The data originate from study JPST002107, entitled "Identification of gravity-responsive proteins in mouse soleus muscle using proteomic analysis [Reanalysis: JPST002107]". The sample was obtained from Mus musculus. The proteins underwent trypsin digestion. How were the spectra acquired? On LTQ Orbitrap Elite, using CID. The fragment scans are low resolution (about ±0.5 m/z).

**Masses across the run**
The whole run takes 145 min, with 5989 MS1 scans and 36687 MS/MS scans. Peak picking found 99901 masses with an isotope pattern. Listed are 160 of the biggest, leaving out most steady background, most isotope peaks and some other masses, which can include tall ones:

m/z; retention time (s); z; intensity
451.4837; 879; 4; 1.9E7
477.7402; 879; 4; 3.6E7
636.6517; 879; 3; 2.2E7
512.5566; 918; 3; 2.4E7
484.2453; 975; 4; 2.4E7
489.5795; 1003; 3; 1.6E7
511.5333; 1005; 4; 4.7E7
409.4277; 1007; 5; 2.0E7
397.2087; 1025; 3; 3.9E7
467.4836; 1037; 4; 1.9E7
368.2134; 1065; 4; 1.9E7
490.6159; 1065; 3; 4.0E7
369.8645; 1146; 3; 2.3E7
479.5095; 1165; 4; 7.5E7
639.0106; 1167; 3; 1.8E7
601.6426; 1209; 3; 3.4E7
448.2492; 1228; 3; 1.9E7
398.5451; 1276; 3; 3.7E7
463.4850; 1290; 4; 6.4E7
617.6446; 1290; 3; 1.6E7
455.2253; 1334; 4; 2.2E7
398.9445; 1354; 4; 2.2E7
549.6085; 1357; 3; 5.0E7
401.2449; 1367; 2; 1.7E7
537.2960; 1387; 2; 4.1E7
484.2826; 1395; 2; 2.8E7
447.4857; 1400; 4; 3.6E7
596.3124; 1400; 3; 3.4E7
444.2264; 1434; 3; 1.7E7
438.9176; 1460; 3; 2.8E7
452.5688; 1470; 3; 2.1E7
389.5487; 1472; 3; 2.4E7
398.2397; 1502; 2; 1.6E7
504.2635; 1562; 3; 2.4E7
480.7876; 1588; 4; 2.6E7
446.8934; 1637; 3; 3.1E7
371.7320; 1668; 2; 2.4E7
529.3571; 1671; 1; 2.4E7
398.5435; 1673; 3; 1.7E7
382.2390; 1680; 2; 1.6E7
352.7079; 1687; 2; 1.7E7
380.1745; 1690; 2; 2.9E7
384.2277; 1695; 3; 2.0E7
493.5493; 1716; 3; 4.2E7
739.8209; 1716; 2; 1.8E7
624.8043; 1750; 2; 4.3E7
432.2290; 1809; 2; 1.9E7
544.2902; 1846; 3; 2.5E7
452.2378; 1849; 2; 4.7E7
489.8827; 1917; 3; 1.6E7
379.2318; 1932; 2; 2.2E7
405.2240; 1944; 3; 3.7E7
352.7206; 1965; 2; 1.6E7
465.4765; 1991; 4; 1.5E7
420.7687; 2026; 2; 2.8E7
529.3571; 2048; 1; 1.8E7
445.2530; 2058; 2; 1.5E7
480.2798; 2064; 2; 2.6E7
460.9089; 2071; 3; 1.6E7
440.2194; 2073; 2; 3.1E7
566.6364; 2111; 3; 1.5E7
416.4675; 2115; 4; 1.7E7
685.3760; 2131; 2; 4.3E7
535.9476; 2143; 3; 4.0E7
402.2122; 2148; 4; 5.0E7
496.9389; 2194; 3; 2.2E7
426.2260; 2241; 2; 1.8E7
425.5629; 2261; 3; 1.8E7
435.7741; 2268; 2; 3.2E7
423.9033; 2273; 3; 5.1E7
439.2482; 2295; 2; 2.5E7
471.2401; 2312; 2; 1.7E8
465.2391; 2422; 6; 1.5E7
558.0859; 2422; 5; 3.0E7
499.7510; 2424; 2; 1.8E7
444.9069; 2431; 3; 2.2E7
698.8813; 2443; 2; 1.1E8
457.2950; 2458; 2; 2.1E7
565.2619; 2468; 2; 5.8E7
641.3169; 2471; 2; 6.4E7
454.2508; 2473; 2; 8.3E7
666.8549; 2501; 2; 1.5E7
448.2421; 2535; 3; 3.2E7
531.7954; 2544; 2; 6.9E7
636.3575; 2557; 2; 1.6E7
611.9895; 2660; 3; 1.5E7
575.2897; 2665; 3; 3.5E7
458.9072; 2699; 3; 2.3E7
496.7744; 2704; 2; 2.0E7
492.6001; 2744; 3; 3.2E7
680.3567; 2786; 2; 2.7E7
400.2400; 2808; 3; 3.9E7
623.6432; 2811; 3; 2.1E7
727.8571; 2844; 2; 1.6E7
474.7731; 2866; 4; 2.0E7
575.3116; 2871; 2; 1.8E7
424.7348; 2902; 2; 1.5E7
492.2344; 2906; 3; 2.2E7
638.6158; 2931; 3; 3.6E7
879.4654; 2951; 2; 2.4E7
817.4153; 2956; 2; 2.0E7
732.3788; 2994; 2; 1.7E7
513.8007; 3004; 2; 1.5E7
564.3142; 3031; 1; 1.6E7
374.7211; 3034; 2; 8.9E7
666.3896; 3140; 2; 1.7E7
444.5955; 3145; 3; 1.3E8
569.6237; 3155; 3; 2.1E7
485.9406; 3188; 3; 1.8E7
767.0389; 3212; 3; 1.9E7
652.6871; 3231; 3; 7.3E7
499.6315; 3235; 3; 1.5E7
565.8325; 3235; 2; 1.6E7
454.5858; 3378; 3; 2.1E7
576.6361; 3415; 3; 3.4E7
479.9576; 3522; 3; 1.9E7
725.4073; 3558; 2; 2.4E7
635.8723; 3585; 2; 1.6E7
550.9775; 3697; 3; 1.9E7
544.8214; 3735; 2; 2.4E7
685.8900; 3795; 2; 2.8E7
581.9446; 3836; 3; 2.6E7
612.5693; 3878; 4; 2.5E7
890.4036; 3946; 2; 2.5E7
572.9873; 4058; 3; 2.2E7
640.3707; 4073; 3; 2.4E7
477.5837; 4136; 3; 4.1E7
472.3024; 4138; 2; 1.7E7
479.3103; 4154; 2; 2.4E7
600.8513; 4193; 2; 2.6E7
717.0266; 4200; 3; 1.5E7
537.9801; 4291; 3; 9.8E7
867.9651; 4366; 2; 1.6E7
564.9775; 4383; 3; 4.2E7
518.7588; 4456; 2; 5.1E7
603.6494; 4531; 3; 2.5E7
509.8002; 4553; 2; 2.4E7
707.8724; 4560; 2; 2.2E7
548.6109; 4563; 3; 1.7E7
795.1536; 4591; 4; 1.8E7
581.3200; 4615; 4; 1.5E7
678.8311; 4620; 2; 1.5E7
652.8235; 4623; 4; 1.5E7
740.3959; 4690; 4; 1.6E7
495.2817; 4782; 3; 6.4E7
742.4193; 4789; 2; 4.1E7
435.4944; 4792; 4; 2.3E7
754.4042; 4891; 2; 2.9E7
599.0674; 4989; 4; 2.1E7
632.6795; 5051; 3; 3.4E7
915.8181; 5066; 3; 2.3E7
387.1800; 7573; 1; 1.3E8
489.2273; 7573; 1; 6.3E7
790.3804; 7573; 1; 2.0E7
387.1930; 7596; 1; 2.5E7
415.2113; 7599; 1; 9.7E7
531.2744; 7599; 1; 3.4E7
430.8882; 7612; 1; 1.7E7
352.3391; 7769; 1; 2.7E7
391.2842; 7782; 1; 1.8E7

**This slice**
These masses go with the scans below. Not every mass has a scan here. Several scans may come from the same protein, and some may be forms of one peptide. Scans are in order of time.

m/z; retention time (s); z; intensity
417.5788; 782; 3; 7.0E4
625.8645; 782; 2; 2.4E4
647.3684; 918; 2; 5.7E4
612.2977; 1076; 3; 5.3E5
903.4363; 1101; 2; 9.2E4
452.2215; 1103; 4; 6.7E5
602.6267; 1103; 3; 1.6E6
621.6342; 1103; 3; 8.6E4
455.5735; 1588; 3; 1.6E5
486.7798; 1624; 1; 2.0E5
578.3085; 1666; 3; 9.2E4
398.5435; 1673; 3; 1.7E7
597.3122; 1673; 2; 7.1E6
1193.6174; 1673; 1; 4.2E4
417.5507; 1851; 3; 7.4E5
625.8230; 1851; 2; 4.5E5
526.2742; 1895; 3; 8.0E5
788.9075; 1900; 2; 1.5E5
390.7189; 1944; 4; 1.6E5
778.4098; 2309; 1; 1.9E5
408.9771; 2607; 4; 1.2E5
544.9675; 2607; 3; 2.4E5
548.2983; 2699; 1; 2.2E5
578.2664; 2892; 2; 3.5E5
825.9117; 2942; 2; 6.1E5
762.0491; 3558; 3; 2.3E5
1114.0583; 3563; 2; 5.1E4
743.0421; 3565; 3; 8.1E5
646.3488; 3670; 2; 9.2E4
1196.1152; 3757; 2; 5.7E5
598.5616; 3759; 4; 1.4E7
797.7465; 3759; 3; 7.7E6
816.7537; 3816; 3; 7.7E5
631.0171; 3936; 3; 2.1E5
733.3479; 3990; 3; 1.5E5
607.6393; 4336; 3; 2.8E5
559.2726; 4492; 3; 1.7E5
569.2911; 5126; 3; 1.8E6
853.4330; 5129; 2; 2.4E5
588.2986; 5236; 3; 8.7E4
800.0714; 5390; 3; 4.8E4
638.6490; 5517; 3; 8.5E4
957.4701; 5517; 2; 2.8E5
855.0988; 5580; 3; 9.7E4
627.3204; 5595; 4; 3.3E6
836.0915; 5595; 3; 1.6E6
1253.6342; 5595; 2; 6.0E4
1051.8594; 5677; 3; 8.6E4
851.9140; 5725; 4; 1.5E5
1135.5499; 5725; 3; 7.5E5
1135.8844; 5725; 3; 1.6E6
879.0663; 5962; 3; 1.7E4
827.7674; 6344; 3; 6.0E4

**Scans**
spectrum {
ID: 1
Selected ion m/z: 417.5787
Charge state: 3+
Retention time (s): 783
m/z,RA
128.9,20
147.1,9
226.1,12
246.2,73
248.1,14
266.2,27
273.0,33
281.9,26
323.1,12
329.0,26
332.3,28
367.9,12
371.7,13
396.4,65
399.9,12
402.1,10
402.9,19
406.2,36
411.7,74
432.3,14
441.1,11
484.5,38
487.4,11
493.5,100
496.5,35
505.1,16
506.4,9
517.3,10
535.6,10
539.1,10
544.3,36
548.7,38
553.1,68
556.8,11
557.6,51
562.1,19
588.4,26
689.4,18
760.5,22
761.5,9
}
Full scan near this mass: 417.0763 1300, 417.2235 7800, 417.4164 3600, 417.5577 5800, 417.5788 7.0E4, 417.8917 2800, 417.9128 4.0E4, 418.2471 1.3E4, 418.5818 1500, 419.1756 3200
Marked peaks: y1 (147.1), b4 2+ (246.2), b2-H2O (248.1), b2 (266.2), b5 2+ (281.9), b6 2+ (332.3), b7 2+ (367.9), precursor-H2O 3+ (411.7), b8 2+ (432.3), b9-H2O 2+ (487.4), y9 2+ (493.5), b9 2+ (496.5), y4 (517.3), b10 2+ (553.1), y10 2+ (557.6), y5 (588.4), y6 (689.4), y7 (760.5), y7 iso1 (761.5)
Proposed peptide: HKPKATAEQLK
Reliability: 99%
Could also be: -
From: Albumin (Alb, P07724)

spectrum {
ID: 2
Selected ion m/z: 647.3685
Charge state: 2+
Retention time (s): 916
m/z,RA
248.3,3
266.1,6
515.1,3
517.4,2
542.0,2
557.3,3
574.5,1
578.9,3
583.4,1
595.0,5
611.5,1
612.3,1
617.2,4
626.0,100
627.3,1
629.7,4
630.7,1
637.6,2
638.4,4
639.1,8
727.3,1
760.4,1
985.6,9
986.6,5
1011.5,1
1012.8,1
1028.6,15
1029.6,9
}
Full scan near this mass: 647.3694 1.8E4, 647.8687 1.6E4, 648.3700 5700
Against scan 1, this peptide measures about 43.01 Da heavier. Shared peaks include that scan's b2. Shifted by that mass, divided by the ion's charge: scan 1's y9 2+ to 515.1, y10 2+ to 578.9.
Marked peaks: b2-H2O (248.3), b2 (266.1), y9 2+ (515.1), y10 2+ (578.9), precursor-H2O 2+ (638.4), y9 (1028.6), y9 iso1 (1029.6)
Proposed peptide: HKPK(carb)ATAEQLK
Reliability: 85%
Could also be: another sequence or form [15%]
From: Albumin (Alb, P07724)

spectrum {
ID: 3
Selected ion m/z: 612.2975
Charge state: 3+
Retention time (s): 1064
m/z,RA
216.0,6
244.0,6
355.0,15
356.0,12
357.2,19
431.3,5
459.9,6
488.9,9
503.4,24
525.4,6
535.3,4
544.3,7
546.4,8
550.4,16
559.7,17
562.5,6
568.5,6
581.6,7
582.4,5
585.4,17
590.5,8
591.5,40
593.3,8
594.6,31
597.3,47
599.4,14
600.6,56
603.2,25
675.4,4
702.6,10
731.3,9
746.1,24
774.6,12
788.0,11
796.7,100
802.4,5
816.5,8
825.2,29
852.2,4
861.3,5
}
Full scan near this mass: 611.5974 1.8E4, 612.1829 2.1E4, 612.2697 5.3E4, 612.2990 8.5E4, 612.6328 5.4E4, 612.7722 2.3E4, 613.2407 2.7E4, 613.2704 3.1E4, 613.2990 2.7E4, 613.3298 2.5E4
Marked peaks: a2 (216.0), b2 (244.0), y7 2+ (431.3), y8 2+ (488.9), y9 2+ (546.4), y12 2+ (702.6), y13 2+ (746.1), y14 2+ (796.7)
Proposed peptide: (cam)-GETSGRVDDNEETIKK
Reliability: 15%
Could also be: GETSGRVDDNEETIK(cam)K [10%]; GE(cam)TSGRVDDNEETIKK [5%]; another sequence or form [70%]
From: Adenylate kinase isoenzyme 1 (Ak1, Q9R0Y5), if the peptide is right

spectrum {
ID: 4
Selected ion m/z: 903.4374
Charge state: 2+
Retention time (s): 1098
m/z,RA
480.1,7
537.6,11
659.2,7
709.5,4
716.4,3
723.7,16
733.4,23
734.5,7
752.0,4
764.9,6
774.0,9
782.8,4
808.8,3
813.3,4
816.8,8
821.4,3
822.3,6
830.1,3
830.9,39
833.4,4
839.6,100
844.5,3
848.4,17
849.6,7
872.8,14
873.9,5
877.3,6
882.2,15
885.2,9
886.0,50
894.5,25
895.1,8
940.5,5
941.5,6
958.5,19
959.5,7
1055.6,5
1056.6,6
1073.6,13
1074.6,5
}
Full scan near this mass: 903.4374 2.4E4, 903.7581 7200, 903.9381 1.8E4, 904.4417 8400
Marked peaks: y6 (733.4), y6 iso1 (734.5), b14 2+ (774.0), b15 2+ (830.9), y7 (848.4), y7 iso1 (849.6), precursor-H2O 2+ (894.5), b9-H2O (940.5), b9-NH3 (941.5), b9 (958.5), b9 iso1 (959.5), b10-H2O (1055.6), b10-NH3 (1056.6), b10 (1073.6), b10 iso1 (1074.6)
Proposed peptide: RGETSGRVDDNEETIK
Reliability: 90%
Could also be: -
From: Adenylate kinase isoenzyme 1 (Ak1, Q9R0Y5)

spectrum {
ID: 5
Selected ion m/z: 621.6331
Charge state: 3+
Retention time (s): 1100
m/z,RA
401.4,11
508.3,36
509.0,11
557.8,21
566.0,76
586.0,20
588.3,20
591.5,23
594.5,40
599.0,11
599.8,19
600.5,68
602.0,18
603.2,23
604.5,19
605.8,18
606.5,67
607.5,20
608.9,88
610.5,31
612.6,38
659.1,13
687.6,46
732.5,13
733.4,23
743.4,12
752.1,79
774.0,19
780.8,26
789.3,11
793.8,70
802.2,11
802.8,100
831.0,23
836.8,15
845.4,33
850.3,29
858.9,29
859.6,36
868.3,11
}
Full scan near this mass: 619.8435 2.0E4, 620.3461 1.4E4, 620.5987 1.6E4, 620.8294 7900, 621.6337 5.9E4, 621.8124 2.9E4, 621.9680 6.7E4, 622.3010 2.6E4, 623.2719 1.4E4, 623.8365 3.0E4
Marked peaks: none
Proposed peptide: unidentified

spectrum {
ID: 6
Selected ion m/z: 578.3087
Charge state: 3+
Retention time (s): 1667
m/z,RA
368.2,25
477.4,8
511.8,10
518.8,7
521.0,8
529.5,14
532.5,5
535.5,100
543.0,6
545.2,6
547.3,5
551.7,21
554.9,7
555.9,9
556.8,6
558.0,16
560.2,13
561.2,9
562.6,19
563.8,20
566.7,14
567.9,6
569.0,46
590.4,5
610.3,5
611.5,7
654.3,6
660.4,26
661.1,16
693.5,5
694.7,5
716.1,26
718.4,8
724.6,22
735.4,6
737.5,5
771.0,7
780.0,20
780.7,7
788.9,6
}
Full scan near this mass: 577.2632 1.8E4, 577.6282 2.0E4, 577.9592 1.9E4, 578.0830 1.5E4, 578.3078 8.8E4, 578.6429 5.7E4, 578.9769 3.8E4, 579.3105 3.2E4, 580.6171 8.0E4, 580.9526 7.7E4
Marked peaks: y6 2+ (368.2), y9 2+ (511.8), y14 3+ (535.5), y10 2+ (562.6), b11 2+ (563.8), y4-NH3 (590.4), b5 (610.3), y12 2+ or y5-H2O (660.4), y6-NH3 (718.4), y13 2+ (724.6), y6 (735.4), b14 2+ (780.0)
Proposed peptide: ERQPVTGTEGALYRR
Reliability: 99%
Could also be: -
From: LIM and cysteine-rich domains protein 1 (Lmcd1, Q8VEE1)

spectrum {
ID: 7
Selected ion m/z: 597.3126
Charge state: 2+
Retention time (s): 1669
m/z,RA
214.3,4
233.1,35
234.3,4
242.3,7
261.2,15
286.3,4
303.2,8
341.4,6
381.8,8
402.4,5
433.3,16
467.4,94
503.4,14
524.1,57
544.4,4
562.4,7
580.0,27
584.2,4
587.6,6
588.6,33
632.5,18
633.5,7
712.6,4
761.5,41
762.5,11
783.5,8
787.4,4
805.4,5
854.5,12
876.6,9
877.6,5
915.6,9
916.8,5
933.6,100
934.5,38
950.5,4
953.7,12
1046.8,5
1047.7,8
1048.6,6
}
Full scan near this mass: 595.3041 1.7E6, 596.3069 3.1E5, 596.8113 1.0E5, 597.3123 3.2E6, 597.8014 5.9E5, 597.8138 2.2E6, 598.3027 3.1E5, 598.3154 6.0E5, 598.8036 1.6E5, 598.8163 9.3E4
Marked peaks: a2 (233.1), b2 (261.2), y2-NH3 (286.3), y2 (303.2), y3 (402.4), b4 (433.3), y8 2+ (467.4), y4 (503.4), y9 2+ (524.1), b5-H2O (544.4), b5 (562.4), precursor-H2O 2+ (588.6), y5 (632.5), y5 iso1 (633.5), y6 (761.5), y6 iso1 (762.5), y7 (876.6), y7 iso1 (877.6), y8-H2O (915.6), y8 (933.6), y8 iso1 (934.5), y9 (1046.8), b9 (1047.7), b9 iso1 (1048.6)
Proposed peptide: FLGDEETVRK
Reliability: 99%
Could also be: -
From: Phosphoglycerate mutase 2 (Pgam2, O70250) (or a close relative)

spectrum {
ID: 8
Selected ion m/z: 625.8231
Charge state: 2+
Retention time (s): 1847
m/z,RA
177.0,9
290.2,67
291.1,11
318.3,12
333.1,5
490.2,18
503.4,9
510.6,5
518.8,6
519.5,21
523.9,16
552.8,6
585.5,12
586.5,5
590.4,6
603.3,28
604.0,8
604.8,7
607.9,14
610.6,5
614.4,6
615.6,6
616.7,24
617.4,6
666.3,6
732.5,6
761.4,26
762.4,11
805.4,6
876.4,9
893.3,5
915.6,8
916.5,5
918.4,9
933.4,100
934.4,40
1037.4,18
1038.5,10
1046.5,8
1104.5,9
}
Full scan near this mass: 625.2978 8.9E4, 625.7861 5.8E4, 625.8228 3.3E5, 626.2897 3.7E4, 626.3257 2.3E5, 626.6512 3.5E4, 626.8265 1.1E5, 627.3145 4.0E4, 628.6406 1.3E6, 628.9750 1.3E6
Against scan 7, this peptide measures about 57.02 Da heavier. Shared peaks include that scan's y4, y6, y7, y8, y9 and y9 2+. Moved by the same mass: scan 7's b2 to 318.3, b4 to 490.2, b9 to 1104.5.
Marked peaks: a1 (177.0), a2 (290.2), b2 (318.3), b4 (490.2), y4 (503.4), y9 2+ (523.9), b9 2+ (552.8), y5-H2O (614.4), precursor-H2O 2+ (616.7), y6 (761.4), y6 iso1 (762.4), y7 (876.4), y8 (933.4), y8 iso1 (934.4), y9 (1046.5), b9 (1104.5)
Proposed peptide: (cam)-FLGDEETVRK
Reliability: 85%
Could also be: another sequence or form [15%]
From: Phosphoglycerate mutase 2 (Pgam2, O70250) (or a close relative)

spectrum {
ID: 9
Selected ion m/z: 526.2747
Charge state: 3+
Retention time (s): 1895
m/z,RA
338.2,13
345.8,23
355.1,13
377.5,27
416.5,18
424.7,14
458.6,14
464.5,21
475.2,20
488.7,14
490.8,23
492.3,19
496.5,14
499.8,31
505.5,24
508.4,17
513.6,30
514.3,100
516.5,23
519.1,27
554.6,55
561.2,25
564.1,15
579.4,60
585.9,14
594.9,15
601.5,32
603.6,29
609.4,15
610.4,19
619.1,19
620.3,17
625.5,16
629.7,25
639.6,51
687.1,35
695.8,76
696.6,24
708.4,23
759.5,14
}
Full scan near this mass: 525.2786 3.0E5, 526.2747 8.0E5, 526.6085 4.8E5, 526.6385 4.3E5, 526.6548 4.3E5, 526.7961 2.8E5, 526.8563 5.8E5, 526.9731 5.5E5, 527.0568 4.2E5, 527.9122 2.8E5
Relative to scan 6, the neutral mass is about 156.10 Da lighter. The peaks in common include scan 6's b5 and b11 2+. Shifted by that mass: scan 6's y6 to 579.4 (y5 here).
Marked peaks: y2 (338.2), b9 2+ (499.8), b11 2+ (564.1), y5 (579.4), b5 (610.4), y6 (708.4)
Proposed peptide: ERQPVTGTEGALYR
Reliability: 90%
Could also be: -
From: LIM and cysteine-rich domains protein 1 (Lmcd1, Q8VEE1)

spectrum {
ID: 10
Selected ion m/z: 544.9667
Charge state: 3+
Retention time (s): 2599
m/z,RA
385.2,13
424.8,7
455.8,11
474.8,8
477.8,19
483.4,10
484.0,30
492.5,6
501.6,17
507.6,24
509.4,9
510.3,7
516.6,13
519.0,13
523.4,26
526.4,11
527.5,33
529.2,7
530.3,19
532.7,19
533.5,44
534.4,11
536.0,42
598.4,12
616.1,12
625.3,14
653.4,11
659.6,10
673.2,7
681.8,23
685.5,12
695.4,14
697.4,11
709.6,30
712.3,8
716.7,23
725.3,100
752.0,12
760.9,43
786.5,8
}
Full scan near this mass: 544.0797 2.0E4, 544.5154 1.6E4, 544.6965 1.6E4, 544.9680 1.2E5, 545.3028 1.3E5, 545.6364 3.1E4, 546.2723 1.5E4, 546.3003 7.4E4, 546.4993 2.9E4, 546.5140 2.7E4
Marked peaks: y3 (385.2), b8 2+ (474.8), y4 or y12 3+ (484.0), y9 2+ (536.0), y5 (598.4), y11 2+ or b12 2+ (681.8), y6 (685.5), y12 2+ (725.3), y7 (786.5)
Proposed peptide: IASYKHFTSNVLPR
Reliability: 99%
Could also be: -
From: 1,4-alpha-glucan-branching enzyme (Gbe1, Q9D6Y9)

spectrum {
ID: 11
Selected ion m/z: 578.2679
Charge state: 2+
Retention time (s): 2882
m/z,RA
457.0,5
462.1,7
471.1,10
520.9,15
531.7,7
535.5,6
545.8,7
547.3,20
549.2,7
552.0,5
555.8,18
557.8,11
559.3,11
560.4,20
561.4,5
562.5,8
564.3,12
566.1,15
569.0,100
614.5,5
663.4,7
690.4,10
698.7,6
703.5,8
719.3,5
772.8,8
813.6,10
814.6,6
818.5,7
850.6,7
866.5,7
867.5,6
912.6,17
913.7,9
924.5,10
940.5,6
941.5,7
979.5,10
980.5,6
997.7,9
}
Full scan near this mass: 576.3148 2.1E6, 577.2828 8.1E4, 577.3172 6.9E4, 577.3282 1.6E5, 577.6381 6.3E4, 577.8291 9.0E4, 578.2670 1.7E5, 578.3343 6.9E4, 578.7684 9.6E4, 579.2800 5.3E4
Marked peaks: y4-NH3 (547.3), y4 (564.3), precursor-H2O 2+ (569.0), y5 (663.4), y7-NH3 (850.6), y8 (924.5)
Proposed peptide: (cam)-SSGGFVWAC(cam)K
Reliability: 35%
Could also be: another sequence or form [65%]
From: Isocitrate dehydrogenase [NADP], mitochondrial (Idh2, P54071), if the peptide is right

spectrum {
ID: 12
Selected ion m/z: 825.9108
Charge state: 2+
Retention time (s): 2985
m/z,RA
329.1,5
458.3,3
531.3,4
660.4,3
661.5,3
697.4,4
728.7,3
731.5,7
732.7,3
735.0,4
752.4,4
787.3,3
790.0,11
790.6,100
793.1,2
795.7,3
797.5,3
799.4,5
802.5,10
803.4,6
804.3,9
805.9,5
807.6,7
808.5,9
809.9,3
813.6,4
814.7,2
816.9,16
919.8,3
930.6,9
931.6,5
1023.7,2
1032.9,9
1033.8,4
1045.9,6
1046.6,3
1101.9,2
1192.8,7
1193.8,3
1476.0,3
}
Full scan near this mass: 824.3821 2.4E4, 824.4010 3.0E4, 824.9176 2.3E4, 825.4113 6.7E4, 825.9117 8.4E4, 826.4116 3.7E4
Marked peaks: y4 (531.3), y5 (660.4), y11 2+ (661.5), y6 (731.5), y6 iso1 (732.7), y7 (802.5), y7 iso1 (803.4), precursor-H2O 2+ (816.9), y8 (930.6), y8 iso1 (931.6), y10 (1192.8), y10 iso1 (1193.8)
Proposed peptide: (carb)-SQAEFDKAAEEVKR
Reliability: 85%
Could also be: another sequence or form [15%]
From: Acyl-CoA-binding protein (Dbi, P31786)

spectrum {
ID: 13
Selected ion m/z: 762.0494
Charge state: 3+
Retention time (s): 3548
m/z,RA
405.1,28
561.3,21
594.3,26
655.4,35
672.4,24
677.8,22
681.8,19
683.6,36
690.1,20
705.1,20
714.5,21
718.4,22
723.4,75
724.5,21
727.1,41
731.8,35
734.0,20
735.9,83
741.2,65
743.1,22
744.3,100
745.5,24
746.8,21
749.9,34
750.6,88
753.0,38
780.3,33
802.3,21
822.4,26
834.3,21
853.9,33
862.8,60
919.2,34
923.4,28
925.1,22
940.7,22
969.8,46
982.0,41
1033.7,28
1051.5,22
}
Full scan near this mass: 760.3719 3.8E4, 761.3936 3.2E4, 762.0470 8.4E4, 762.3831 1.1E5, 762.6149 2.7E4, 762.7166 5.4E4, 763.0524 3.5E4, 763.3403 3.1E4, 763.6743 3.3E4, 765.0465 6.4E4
Marked peaks: b5 (561.3), y6 (594.3), b6-H2O or b11-H2O 2+ (672.4), b11 2+ (681.8), y7 (723.4), y7 iso1 (724.5), b12 2+ (731.8), y8 (822.4), y15 2+ (862.8), y16 2+ (919.2), y9 (923.4), y17 2+ (969.8), y18 2+ (1033.7), y10 (1051.5)
Proposed peptide: FAQTLEK(cam)VC(cam)VQTVESGAMTK
Reliability: 60%
Could also be: FAQTLE(cam)KVC(cam)VQTVESGAMTK [5%]; another sequence or form [35%]
From: Isocitrate dehydrogenase [NADP], mitochondrial (Idh2, P54071), if the peptide is right

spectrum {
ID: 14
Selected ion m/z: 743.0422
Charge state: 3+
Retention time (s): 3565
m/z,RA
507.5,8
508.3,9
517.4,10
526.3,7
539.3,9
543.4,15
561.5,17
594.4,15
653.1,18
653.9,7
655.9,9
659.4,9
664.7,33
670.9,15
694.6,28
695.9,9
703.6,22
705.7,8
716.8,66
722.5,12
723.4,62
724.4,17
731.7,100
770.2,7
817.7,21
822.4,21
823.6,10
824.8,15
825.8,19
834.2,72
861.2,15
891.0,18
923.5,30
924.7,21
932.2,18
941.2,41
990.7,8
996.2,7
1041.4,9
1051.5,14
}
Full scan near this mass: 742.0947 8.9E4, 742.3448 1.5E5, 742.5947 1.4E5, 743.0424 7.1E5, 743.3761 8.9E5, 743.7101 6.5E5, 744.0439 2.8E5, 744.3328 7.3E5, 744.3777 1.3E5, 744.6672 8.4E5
Marked peaks: y10-H2O 2+ (517.4), y10 2+ (526.3), b9 2+ (539.3), b5-H2O (543.4), b5 (561.5), b11 2+ (653.1), y12 2+ (655.9), b12 2+ (703.6), y13 2+ (705.7), y7 (723.4), y7 iso1 (724.4), b14 2+ (817.7), y8 (822.4), y15 2+ (834.2), b15 2+ (861.2), y9 (923.5), y17 2+ (941.2), b18 2+ (990.7), y18-H2O 2+ (996.2), y10 (1051.5)
Proposed peptide: FAQTLEKVC(cam)VQTVESGAMTK
Reliability: 99%
Could also be: -
From: Isocitrate dehydrogenase [NADP], mitochondrial (Idh2, P54071)

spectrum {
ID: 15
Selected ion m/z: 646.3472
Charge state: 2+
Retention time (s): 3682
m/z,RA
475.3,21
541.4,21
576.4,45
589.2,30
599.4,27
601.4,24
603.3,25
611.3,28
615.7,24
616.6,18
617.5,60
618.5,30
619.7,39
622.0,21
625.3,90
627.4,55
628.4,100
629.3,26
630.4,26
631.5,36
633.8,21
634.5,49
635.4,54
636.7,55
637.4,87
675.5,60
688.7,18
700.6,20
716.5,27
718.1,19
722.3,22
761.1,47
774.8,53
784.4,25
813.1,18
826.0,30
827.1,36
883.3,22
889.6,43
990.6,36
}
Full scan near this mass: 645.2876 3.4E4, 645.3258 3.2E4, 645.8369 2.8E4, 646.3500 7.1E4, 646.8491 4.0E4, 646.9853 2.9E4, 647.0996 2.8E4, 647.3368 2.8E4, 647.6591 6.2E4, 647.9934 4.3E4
Marked peaks: y4 (475.3), y5 (576.4), b6-H2O (599.4), b6 (617.5), b6 iso1 (618.5), precursor-H2O 2+ (637.4), y6 (675.5), b7 (716.5), y7 (774.8), y8 (889.6), y9 (990.6)
Proposed peptide: GPFTDVVTTNLK
Reliability: 99%
Could also be: -
From: Vesicle-associated membrane protein-associated protein B (Vapb, Q9QY76) (or a close relative)

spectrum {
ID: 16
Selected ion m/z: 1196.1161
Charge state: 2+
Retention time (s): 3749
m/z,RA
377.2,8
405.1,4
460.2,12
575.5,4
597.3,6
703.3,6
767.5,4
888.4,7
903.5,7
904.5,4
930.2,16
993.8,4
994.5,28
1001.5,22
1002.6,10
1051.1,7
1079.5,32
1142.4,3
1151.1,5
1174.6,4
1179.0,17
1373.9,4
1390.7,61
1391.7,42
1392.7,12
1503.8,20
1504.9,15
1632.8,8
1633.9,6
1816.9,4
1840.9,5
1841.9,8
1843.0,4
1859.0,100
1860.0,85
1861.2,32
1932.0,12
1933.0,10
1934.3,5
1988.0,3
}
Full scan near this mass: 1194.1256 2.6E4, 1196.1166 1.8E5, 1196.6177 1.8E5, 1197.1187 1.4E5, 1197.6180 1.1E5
Marked peaks: a4 (377.2), b4 (405.1), y4 (460.2), y5 (575.5), y6 (703.3), b8 (888.4), y8 (903.5), y8 iso1 (904.5), y16 2+ (930.2), y17 2+ (994.5), b9 (1001.5), b9 iso1 (1002.6), y19 2+ (1079.5), y10-H2O (1174.6), y12 (1390.7), y12 iso1 (1391.7), y13 (1503.8), y13 iso1 (1504.9), y14 (1632.8), y14 iso1 (1633.9), b16 (1816.9), y16-H2O (1840.9), y16-NH3 (1841.9), y16-NH3 iso1 (1843.0), y16 (1859.0), y16 iso1 (1860.0), b17 (1932.0), b17 iso1 (1933.0)
Proposed peptide: YAGLKPEELPTC(cam)ESLKDTIAR
Reliability: 99%
Could also be: -
From: Phosphoglycerate mutase 2 (Pgam2, O70250)

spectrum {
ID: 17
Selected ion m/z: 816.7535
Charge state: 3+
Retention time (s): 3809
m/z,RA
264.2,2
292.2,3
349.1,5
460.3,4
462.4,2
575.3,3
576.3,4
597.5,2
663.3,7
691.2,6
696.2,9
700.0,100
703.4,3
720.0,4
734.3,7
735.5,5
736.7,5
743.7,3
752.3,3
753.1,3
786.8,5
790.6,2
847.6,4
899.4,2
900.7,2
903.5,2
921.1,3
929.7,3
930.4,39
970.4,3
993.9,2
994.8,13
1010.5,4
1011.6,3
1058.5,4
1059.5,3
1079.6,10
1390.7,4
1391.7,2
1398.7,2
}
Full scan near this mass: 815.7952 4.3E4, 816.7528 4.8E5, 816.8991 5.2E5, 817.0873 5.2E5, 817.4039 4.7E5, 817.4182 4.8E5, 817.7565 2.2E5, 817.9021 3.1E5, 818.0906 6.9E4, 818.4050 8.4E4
Against scan 16, the neutral mass is about 57.02 Da heavier. Shared peaks include scan 16's y4, y5, y6, y8, y12 and y16 2+. Moved by the same mass: that scan's b4 to 462.4, b9 to 1058.5.
Marked peaks: a2 (264.2), b2 (292.2), b3 (349.1), y4 (460.3), b4 (462.4), y5 (575.3), y12 2+ (696.2), b12-H2O 2+ (700.0), y6 (703.4), y13 2+ (752.3), y8 (903.5), y16-H2O 2+ (921.1), y16 2+ (930.4), b17 2+ (994.8), b9 (1058.5), b9 iso1 (1059.5), y12 (1390.7), y12 iso1 (1391.7), b12-H2O (1398.7)
Proposed peptide: (cam)-YAGLKPEELPTC(cam)ESLKDTIAR
Reliability: 70%
Could also be: another sequence or form [30%]
From: Phosphoglycerate mutase 2 (Pgam2, O70250), if the peptide is right

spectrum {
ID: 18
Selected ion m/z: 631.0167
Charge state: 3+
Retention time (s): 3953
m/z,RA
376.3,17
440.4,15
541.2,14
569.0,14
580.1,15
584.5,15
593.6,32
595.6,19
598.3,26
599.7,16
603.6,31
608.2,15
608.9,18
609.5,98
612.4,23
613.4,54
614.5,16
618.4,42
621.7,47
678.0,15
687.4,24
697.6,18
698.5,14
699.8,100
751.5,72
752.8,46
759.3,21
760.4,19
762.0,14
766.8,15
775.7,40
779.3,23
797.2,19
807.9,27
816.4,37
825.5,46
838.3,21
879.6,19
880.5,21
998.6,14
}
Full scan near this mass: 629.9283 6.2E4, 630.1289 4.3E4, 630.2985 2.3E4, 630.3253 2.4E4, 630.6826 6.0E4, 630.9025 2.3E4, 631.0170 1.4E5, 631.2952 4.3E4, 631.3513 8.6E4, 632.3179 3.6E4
Marked peaks: y6 2+ (376.3), y9 2+ (541.2), y6 (751.5), y13 2+ (775.7), b14 2+ (816.4), y7 (880.5)
Proposed peptide: (carb)-AKVEQVLSLEPQHELK
Reliability: 25%
Could also be: AK(carb)VEQVLSLEPQHELK [10%]; another sequence or form [65%]
From: Vesicle-associated membrane protein-associated protein B (Vapb, Q9QY76), if the peptide is right

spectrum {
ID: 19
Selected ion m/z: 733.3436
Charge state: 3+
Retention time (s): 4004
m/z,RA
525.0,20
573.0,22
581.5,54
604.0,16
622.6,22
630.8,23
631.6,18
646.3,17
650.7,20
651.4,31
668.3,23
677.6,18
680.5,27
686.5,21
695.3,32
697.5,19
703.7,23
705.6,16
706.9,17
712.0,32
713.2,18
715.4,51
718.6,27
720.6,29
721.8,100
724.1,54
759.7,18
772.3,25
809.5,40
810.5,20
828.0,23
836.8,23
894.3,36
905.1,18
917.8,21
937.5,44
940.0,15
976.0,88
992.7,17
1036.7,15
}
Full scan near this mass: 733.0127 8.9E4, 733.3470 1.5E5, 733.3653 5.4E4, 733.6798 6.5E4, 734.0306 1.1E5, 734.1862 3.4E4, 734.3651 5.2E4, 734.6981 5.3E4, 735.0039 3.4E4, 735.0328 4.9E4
Marked peaks: b9-H2O 2+ (573.0), y5 (581.5), b10-H2O 2+ (622.6), y16 3+ (651.4), y11 2+ (668.3), y6 (680.5), b11 2+ (695.3), y7 (809.5), y7 iso1 (810.5), y15 2+ (894.3), b15 2+ (917.8), y8 (937.5), y16 2+ (976.0), y9 (1036.7)
Proposed peptide: C(cam)SYDEHAK(cm)LVQEVTDFAK
Reliability: 70%
Could also be: another sequence or form [30%]
From: Albumin (Alb, P07724), if the peptide is right

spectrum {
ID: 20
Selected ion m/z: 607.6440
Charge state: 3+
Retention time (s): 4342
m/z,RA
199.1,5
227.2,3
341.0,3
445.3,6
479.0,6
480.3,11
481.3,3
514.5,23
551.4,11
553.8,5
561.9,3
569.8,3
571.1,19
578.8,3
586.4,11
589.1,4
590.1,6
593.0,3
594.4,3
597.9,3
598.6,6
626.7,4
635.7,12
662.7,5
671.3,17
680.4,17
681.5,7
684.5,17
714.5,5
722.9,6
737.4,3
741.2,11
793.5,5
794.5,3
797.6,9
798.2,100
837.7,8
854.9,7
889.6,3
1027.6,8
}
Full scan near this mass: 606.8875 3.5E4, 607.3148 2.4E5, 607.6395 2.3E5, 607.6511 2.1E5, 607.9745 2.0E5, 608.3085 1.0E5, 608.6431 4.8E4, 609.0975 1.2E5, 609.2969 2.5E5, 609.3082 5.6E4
Marked peaks: y4 (480.3), y4 iso1 (481.3), b9 2+ (514.5), y5 (551.4), y10 2+ (553.8), b10 2+ (571.1), b11 2+ (635.7), b12 2+ (671.3), y6 (680.4), y6 iso1 (681.5), y7 (793.5), y7 iso1 (794.5)
Proposed peptide: TIR(cit)PMDIEAIEASVM(ox)K
Reliability: 25%
Could also be: TIRPMDIEAIEASVM(ox)K with an M+1 precursor [20%]; another sequence or form [55%]
From: Pyruvate dehydrogenase E1 component subunit beta, mitochondrial (Pdhb, Q9D051), if the peptide is right

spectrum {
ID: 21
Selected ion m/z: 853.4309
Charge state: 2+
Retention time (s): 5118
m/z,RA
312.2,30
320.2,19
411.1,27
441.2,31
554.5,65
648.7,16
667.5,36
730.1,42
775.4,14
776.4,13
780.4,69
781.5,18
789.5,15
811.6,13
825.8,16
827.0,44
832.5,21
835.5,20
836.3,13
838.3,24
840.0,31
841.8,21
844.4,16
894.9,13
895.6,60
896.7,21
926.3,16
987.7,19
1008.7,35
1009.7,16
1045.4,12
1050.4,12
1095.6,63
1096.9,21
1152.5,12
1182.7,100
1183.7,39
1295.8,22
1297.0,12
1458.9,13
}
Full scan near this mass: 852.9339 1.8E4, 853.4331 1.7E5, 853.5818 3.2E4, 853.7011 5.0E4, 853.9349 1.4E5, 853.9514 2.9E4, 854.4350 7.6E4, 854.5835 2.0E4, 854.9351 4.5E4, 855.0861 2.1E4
Marked peaks: y2 (312.2), b3 (411.1), y3 (441.2), y4 (554.5), y11 2+ (648.7), y5 (667.5), y12 2+ (730.1), y6 (780.4), y6 iso1 (781.5), precursor-H2O 2+ (844.4), y7 (895.6), y7 iso1 (896.7), b8 (926.3), y8 (1008.7), y8 iso1 (1009.7), y9 (1095.6), b10 (1152.5), y10 (1182.7), y10 iso1 (1183.7), y11 (1295.8), y12 (1458.9)
Proposed peptide: SC(cam)YLSSLDLLLEHR
Reliability: 99%
Could also be: -
From: ADP-ribose glycohydrolase MACROD1 (Macrod1, Q922B1)

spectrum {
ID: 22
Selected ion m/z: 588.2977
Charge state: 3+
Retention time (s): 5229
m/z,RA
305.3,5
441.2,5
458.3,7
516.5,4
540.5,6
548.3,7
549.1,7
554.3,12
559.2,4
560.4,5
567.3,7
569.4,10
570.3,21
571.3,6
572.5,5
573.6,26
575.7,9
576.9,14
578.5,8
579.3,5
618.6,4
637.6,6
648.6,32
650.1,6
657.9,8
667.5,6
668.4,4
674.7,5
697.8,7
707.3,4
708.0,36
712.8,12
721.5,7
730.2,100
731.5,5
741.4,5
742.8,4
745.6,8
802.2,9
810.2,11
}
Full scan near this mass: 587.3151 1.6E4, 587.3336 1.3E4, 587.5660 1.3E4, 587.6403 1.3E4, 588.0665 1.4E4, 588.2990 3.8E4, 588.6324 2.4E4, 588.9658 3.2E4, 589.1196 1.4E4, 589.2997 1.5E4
Compared with scan 21, the neutral mass is about 57.02 Da heavier. Shared peaks include scan 21's y3, y4, y5, y11 2+ and y12 2+.
Marked peaks: b2 (305.3), y3 (441.2), y9 2+ (548.3), y4 (554.3), y11 2+ (648.6), y5 (667.5), y12 2+ (730.2), y13 2+ (810.2)
Proposed peptide: (cam)-SC(cam)YLSSLDLLLEHR
Reliability: 85%
Could also be: another sequence or form [15%]
From: ADP-ribose glycohydrolase MACROD1 (Macrod1, Q922B1)

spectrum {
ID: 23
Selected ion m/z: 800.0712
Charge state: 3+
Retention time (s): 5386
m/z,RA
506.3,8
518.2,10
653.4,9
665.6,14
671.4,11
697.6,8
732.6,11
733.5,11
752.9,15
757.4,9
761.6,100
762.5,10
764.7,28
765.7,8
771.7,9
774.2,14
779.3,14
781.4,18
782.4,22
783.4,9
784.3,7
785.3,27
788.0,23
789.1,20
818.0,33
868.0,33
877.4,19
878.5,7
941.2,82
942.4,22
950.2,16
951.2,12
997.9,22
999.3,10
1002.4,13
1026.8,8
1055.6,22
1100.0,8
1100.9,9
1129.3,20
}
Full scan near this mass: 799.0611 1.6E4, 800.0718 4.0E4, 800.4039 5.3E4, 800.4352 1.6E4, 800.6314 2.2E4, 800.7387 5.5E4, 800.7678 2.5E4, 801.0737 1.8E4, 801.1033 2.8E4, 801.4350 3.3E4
Marked peaks: b6 (665.6), y12 2+ (697.6), y14 2+ (761.6), b7 (764.7), b7 iso1 (765.7), y15 2+ (818.0), y17 2+ (941.2), y18 2+ (997.9)
Proposed peptide: AAFDIFVLGAE(cam)DGC(cam)ISTKELGK
Reliability: 15%
Could also be: AAFDIFVLGAED(cam)GC(cam)ISTKELGK [10%]; AAFDIFVLGAEDGC(cam)ISTK(cam)ELGK [10%]; another sequence or form [65%]
From: Troponin C, slow skeletal and cardiac muscles (Tnnc1, P19123), if the peptide is right

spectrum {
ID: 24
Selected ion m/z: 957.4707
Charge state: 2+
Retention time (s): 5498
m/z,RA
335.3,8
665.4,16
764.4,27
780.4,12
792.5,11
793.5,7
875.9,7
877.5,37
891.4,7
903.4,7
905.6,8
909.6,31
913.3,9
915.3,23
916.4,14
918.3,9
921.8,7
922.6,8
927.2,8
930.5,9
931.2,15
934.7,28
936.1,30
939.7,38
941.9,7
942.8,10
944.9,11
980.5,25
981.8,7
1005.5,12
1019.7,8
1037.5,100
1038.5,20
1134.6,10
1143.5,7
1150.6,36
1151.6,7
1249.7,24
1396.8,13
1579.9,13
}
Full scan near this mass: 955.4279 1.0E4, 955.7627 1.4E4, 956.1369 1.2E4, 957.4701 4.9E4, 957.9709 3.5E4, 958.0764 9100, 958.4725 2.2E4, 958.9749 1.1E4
Marked peaks: y3 (335.3), y6 or b6 (665.4), b7 (764.4), y7 (780.4), b8 (877.5), y8-H2O (891.4), y8 (909.6), b9 (934.7), y9 (980.5), b10 (1005.5), y10-H2O (1019.7), y10 (1037.5), y10 iso1 (1038.5), b11 (1134.6), y11 (1150.6), y11 iso1 (1151.6), y12 or b12 (1249.7), y13 (1396.8), b15 (1579.9)
Proposed peptide: AAFDIFVLGAEDGC(cam)ISTK
Reliability: 99%
Could also be: -
From: Troponin C, slow skeletal and cardiac muscles (Tnnc1, P19123)

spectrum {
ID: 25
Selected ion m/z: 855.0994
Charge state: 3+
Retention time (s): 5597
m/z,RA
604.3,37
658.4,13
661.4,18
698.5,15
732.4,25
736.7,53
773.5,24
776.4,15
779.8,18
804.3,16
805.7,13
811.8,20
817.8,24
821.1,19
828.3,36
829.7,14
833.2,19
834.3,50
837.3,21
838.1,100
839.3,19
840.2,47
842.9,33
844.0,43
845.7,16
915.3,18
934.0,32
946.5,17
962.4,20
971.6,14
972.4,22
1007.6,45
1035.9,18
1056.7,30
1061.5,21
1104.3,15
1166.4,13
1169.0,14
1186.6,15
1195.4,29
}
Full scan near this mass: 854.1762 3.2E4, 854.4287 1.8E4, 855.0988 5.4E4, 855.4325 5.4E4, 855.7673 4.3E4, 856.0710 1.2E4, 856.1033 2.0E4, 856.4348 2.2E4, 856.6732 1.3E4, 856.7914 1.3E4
Marked peaks: y5 (604.3), y11 2+ (661.4), b5 (698.5), y6 (732.4), y18 3+ (736.7), y7 (845.7), y8 (946.5), b16-H2O 2+ (971.6), y9 (1061.5), y18 2+ (1104.3), y19 2+ (1169.0), b20 2+ (1195.4)
Proposed peptide: LNEH(cam)FLNTTDFLDTIKSNLDR
Reliability: 30%
Could also be: LNEHFLNTTD(cam)FLDTIKSNLDR [20%]; (cam)-LNEHFLNTTDFLDTIKSNLDR [15%]; LNE(cam)HFLNTTDFLDTIKSNLDR [10%]; another sequence or form [25%]
From: Isocitrate dehydrogenase [NADP], mitochondrial (Idh2, P54071), if the peptide is right

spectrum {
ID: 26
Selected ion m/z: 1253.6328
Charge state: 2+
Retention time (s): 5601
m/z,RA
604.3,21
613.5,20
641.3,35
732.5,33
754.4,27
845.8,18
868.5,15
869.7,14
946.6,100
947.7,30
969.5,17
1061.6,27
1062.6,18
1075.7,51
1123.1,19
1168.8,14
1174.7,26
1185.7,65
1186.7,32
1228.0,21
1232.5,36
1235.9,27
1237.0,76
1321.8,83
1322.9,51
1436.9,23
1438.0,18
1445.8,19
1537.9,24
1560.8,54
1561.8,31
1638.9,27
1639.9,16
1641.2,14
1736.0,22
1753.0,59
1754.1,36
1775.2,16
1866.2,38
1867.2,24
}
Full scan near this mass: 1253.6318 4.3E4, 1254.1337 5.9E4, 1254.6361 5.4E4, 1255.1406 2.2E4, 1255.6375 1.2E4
Marked peaks: y5 (604.3), a5 (613.5), b5 (641.3), y6 (732.5), b6 (754.4), y7 (845.8), b7 (868.5), y8 (946.6), y8 iso1 (947.7), b8 (969.5), y9 (1061.6), y9 iso1 (1062.6), y18 2+ (1075.7), y10 (1174.7), b10 (1185.7), b10 iso1 (1186.7), y11 (1321.8), y11 iso1 (1322.9), y12 (1436.9), y12 iso1 (1438.0), b12 (1445.8), y13 (1537.9), b13 (1560.8), b13 iso1 (1561.8), y14 (1638.9), y14 iso1 (1639.9), y15-NH3 (1736.0), y15 (1753.0), y15 iso1 (1754.1), y16 (1866.2), y16 iso1 (1867.2)
Proposed peptide: LNEHFLNTTDFLDTIKSNLDR
Reliability: 99%
Could also be: -
From: Isocitrate dehydrogenase [NADP], mitochondrial (Idh2, P54071)

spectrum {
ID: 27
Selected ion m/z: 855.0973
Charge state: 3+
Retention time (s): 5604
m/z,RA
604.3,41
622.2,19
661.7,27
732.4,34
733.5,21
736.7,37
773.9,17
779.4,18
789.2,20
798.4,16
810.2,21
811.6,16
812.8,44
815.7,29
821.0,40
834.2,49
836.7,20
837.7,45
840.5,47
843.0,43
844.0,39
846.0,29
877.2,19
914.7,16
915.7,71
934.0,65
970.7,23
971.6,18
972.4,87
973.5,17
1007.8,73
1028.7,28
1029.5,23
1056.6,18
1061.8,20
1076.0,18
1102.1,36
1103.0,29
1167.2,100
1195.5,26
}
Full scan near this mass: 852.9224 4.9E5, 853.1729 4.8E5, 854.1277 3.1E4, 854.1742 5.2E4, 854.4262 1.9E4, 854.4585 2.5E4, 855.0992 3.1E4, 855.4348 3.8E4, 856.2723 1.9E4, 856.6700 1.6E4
Marked peaks: y5 (604.3), b10 2+ (622.2), y11 2+ (661.7), y6 (732.4), y6 iso1 (733.5), y15 2+ (877.2), y9 (1061.8), y18 2+ (1076.0), b20 2+ (1195.5)
Proposed peptide: (cam)-LNEHFLNTTDFLDTIKSNLDR
Reliability: 20%
Could also be: LNEH(cam)FLNTTDFLDTIKSNLDR [10%]; LNE(cam)HFLNTTDFLDTIKSNLDR [5%]; another sequence or form [65%]
From: Isocitrate dehydrogenase [NADP], mitochondrial (Idh2, P54071), if the peptide is right

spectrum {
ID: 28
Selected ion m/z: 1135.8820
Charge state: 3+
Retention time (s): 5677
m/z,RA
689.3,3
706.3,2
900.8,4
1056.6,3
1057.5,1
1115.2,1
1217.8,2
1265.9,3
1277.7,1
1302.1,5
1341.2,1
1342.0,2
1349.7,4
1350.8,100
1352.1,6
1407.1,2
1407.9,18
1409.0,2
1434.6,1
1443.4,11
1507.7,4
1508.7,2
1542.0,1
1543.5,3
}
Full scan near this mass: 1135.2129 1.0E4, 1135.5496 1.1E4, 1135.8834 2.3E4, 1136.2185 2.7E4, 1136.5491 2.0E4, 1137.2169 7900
Marked peaks: b6 (706.3), y19 2+ (1056.6), y11 (1265.9), y24-H2O 2+ (1342.0), y24 2+ (1350.8), y25 2+ (1407.9), y26 2+ (1443.4), y27 2+ (1507.7), y13 (1542.0), y28 2+ (1543.5)
Proposed peptide: C(cam)C(cam)AEANPPAC(cam)YGTVLAEFQ(deam)PLVEEPKNLVK
Reliability: 55%
Could also be: C(cam)C(cam)AEANPPAC(cam)YGTVLAEFQPLVEEPKN(deam)LVK [30%]; another sequence or form [15%]
From: Albumin (Alb, P07724), if the peptide is right

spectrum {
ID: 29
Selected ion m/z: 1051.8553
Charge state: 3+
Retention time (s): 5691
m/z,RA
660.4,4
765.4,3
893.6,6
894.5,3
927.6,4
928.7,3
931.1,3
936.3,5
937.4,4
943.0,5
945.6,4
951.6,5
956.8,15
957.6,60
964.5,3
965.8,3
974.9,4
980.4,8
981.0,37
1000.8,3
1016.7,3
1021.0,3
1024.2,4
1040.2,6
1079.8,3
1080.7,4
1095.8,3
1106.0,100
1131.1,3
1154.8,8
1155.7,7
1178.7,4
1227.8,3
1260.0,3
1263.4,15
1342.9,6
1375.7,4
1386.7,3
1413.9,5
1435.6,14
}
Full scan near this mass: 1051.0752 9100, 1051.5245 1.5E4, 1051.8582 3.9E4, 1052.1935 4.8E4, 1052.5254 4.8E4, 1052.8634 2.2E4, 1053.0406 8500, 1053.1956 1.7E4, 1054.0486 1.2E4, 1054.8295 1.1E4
Marked peaks: y6 (765.4), y8 (893.6), y8 iso1 (894.5), y9 (964.5), b19 2+ (1095.8), b20 2+ (1131.1), y11 (1178.7), b25 2+ (1375.7)
Proposed peptide: QGEEFEQKIGQ(deam)PTLLLYVDAGAETMTQR
Reliability: 25%
Could also be: QGEEFEQ(deam)KIGQPTLLLYVDAGAETMTQR [25%]; QGEEFEQKIGQPTLLLYVDAGAETMTQR with an M+1 precursor [10%]; Q(deam)GEEFEQKIGQPTLLLYVDAGAETMTQR [10%]; another sequence or form [30%]
From: Adenylate kinase isoenzyme 1 (Ak1, Q9R0Y5), if the peptide is right

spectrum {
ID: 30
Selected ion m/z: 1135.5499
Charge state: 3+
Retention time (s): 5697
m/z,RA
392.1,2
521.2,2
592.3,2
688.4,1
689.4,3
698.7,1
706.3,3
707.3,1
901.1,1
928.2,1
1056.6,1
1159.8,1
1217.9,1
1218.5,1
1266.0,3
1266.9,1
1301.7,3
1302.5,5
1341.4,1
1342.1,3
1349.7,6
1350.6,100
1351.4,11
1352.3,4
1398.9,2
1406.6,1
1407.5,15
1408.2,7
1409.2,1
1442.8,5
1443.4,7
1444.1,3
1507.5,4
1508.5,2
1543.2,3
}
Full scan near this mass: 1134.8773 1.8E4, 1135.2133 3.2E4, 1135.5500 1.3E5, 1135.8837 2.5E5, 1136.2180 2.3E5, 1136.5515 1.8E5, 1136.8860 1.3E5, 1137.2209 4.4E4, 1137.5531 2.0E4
Marked peaks: b3 (392.1), b4 (521.2), b6-NH3 (689.4), b6 (706.3), b6 iso1 (707.3), y11 (1266.0), y11 iso1 (1266.9), y23 2+ (1301.7), y24 2+ (1350.6), y25 2+ (1407.5), y26 2+ (1442.8), y27 2+ (1507.5), y28 2+ (1543.2)
Proposed peptide: C(cam)C(cam)AEANPPAC(cam)YGTVLAEFQPLVEEPKNLVK
Reliability: 90%
Could also be: -
From: Albumin (Alb, P07724)

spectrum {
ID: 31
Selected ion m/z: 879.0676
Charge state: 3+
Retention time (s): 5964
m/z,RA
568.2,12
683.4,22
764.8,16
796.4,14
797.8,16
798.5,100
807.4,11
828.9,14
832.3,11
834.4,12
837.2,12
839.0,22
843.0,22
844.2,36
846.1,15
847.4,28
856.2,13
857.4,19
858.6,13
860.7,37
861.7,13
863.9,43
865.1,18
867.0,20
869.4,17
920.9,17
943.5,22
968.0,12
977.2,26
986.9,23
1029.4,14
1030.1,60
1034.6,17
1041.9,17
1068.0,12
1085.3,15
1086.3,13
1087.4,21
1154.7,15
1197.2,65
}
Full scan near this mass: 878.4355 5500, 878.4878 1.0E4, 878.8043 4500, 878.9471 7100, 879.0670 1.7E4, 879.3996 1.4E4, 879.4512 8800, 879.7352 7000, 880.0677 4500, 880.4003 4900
Marked peaks: y4 (568.2), y5 (683.4), y6 (796.4), y19 3+ (798.5), b15 2+ (847.4), b8-NH3 (869.4), b16 2+ (920.9), y7 (943.5), b17-H2O 2+ (968.0), b17 2+ (977.2), b18 2+ (1034.6), y17 2+ (1068.0), b19 2+ (1085.3)
Proposed peptide: ATAEQLK(carb)TVMDDFAQFLDTC(cam)C(cam)K
Reliability: 20%
Could also be: (carb)-ATAEQLKTVMDDFAQFLDTC(cam)C(cam)K [10%]; another sequence or form [70%]
From: Albumin (Alb, P07724), if the peptide is right

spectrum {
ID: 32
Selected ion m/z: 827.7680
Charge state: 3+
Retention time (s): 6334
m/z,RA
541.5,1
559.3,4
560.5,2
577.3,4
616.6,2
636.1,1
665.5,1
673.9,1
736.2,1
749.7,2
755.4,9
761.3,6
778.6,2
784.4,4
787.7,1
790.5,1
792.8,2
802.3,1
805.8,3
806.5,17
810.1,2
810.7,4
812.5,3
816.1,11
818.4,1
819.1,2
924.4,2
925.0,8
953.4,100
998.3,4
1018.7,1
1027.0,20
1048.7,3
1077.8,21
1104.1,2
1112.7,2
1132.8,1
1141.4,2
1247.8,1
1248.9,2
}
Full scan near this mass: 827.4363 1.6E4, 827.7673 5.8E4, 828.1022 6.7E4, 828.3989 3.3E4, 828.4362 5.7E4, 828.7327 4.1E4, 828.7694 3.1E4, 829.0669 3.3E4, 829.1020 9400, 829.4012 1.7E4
Marked peaks: y5-H2O (559.3), y5-H2O iso1 (560.5), y5 (577.3), y7 (761.3), y15-H2O 2+ (810.1), b17 2+ (953.4), y18 2+ (998.3), y19 2+ (1048.7), y20 2+ (1112.7)
Proposed peptide: (cam)-LSQTFPNADFAEITKLATDLTK
Reliability: 30%
Could also be: another sequence or form [70%]
From: Albumin (Alb, P07724), if the peptide is right

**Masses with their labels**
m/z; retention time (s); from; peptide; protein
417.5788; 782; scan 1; HKPKATAEQLK; Alb
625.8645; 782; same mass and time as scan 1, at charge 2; HKPKATAEQLK; Alb
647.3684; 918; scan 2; HKPK(carb)ATAEQLK; Alb
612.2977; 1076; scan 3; (cam)-GETSGRVDDNEETIKK (only a guess); Ak1, if the peptide is right
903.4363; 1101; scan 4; RGETSGRVDDNEETIK; Ak1
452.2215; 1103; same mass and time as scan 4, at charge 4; RGETSGRVDDNEETIK; Ak1
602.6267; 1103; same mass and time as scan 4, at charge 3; RGETSGRVDDNEETIK; Ak1
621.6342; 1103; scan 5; no label; -
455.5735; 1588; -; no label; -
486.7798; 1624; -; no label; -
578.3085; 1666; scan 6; ERQPVTGTEGALYRR; Lmcd1
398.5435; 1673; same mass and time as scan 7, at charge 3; FLGDEETVRK; Pgam2 (or a close relative)
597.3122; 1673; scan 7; FLGDEETVRK; Pgam2 (or a close relative)
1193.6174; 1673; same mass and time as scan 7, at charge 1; FLGDEETVRK; Pgam2 (or a close relative)
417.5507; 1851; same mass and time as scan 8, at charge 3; (cam)-FLGDEETVRK; Pgam2 (or a close relative)
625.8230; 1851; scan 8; (cam)-FLGDEETVRK; Pgam2 (or a close relative)
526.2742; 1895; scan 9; ERQPVTGTEGALYR; Lmcd1
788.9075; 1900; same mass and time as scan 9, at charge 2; ERQPVTGTEGALYR; Lmcd1
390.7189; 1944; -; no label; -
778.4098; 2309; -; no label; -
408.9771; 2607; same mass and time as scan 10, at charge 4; IASYKHFTSNVLPR; Gbe1
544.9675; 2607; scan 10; IASYKHFTSNVLPR; Gbe1
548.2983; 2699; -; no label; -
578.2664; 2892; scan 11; (cam)-SSGGFVWAC(cam)K (only a guess); Idh2, if the peptide is right
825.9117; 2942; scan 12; (carb)-SQAEFDKAAEEVKR; Dbi
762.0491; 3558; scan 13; FAQTLEK(cam)VC(cam)VQTVESGAMTK (uncertain); Idh2, if the peptide is right
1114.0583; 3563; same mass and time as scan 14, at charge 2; FAQTLEKVC(cam)VQTVESGAMTK; Idh2
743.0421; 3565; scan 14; FAQTLEKVC(cam)VQTVESGAMTK; Idh2
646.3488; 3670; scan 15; GPFTDVVTTNLK; Vapb (or a close relative)
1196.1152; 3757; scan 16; YAGLKPEELPTC(cam)ESLKDTIAR; Pgam2
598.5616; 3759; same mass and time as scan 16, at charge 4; YAGLKPEELPTC(cam)ESLKDTIAR; Pgam2
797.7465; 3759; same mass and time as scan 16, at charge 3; YAGLKPEELPTC(cam)ESLKDTIAR; Pgam2
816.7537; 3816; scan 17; (cam)-YAGLKPEELPTC(cam)ESLKDTIAR (uncertain); Pgam2, if the peptide is right
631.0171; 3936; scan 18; (carb)-AKVEQVLSLEPQHELK (only a guess); Vapb, if the peptide is right
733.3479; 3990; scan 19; C(cam)SYDEHAK(cm)LVQEVTDFAK (uncertain); Alb, if the peptide is right
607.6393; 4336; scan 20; TIR(cit)PMDIEAIEASVM(ox)K (only a guess); Pdhb, if the peptide is right
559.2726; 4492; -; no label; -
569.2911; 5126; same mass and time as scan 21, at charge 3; SC(cam)YLSSLDLLLEHR; Macrod1
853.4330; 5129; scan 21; SC(cam)YLSSLDLLLEHR; Macrod1
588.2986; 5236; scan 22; (cam)-SC(cam)YLSSLDLLLEHR; Macrod1
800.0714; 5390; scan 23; AAFDIFVLGAE(cam)DGC(cam)ISTKELGK (only a guess); Tnnc1, if the peptide is right
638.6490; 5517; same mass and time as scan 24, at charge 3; AAFDIFVLGAEDGC(cam)ISTK; Tnnc1
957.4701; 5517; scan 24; AAFDIFVLGAEDGC(cam)ISTK; Tnnc1
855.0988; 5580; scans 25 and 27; LNEH(cam)FLNTTDFLDTIKSNLDR (only a guess); Idh2, if the peptide is right
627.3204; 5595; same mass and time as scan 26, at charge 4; LNEHFLNTTDFLDTIKSNLDR; Idh2
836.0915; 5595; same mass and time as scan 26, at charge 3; LNEHFLNTTDFLDTIKSNLDR; Idh2
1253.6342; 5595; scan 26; LNEHFLNTTDFLDTIKSNLDR; Idh2
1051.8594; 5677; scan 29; QGEEFEQKIGQ(deam)PTLLLYVDAGAETMTQR (only a guess); Ak1, if the peptide is right
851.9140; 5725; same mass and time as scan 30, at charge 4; C(cam)C(cam)AEANPPAC(cam)YGTVLAEFQPLVEEPKNLVK; Alb
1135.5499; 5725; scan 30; C(cam)C(cam)AEANPPAC(cam)YGTVLAEFQPLVEEPKNLVK; Alb
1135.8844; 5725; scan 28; C(cam)C(cam)AEANPPAC(cam)YGTVLAEFQ(deam)PLVEEPKNLVK (uncertain); Alb, if the peptide is right
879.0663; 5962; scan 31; ATAEQLK(carb)TVMDDFAQFLDTC(cam)C(cam)K (only a guess); Alb, if the peptide is right
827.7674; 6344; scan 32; (cam)-LSQTFPNADFAEITKLATDLTK (only a guess); Alb, if the peptide is right

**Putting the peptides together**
- Scans 1, 2 and 30: 2 peptides of Albumin (Alb, P07724). These scans cover residues 384-413 and 559-569 of its 608 residues. Scans 19, 28, 31 and 32 may belong here too.
- Scans 6 and 9: 2 peptides of LIM and cysteine-rich domains protein 1 (Lmcd1, Q8VEE1). These scans cover residues 140-154 of its 365 residues.
- Scans 7, 8 and 16: 2 peptides of Phosphoglycerate mutase 2 (Pgam2, O70250). These scans cover residues 142-162 and 232-241 of its 253 residues. 1 of the peptides could also come from a close relative. Scan 17 may belong here too.
- Scans 14 and 26: 2 peptides of Isocitrate dehydrogenase [NADP], mitochondrial (Idh2, P54071). These scans cover residues 394-413 and 427-447 of its 452 residues. Scans 11, 13, 25 and 27 may belong here too.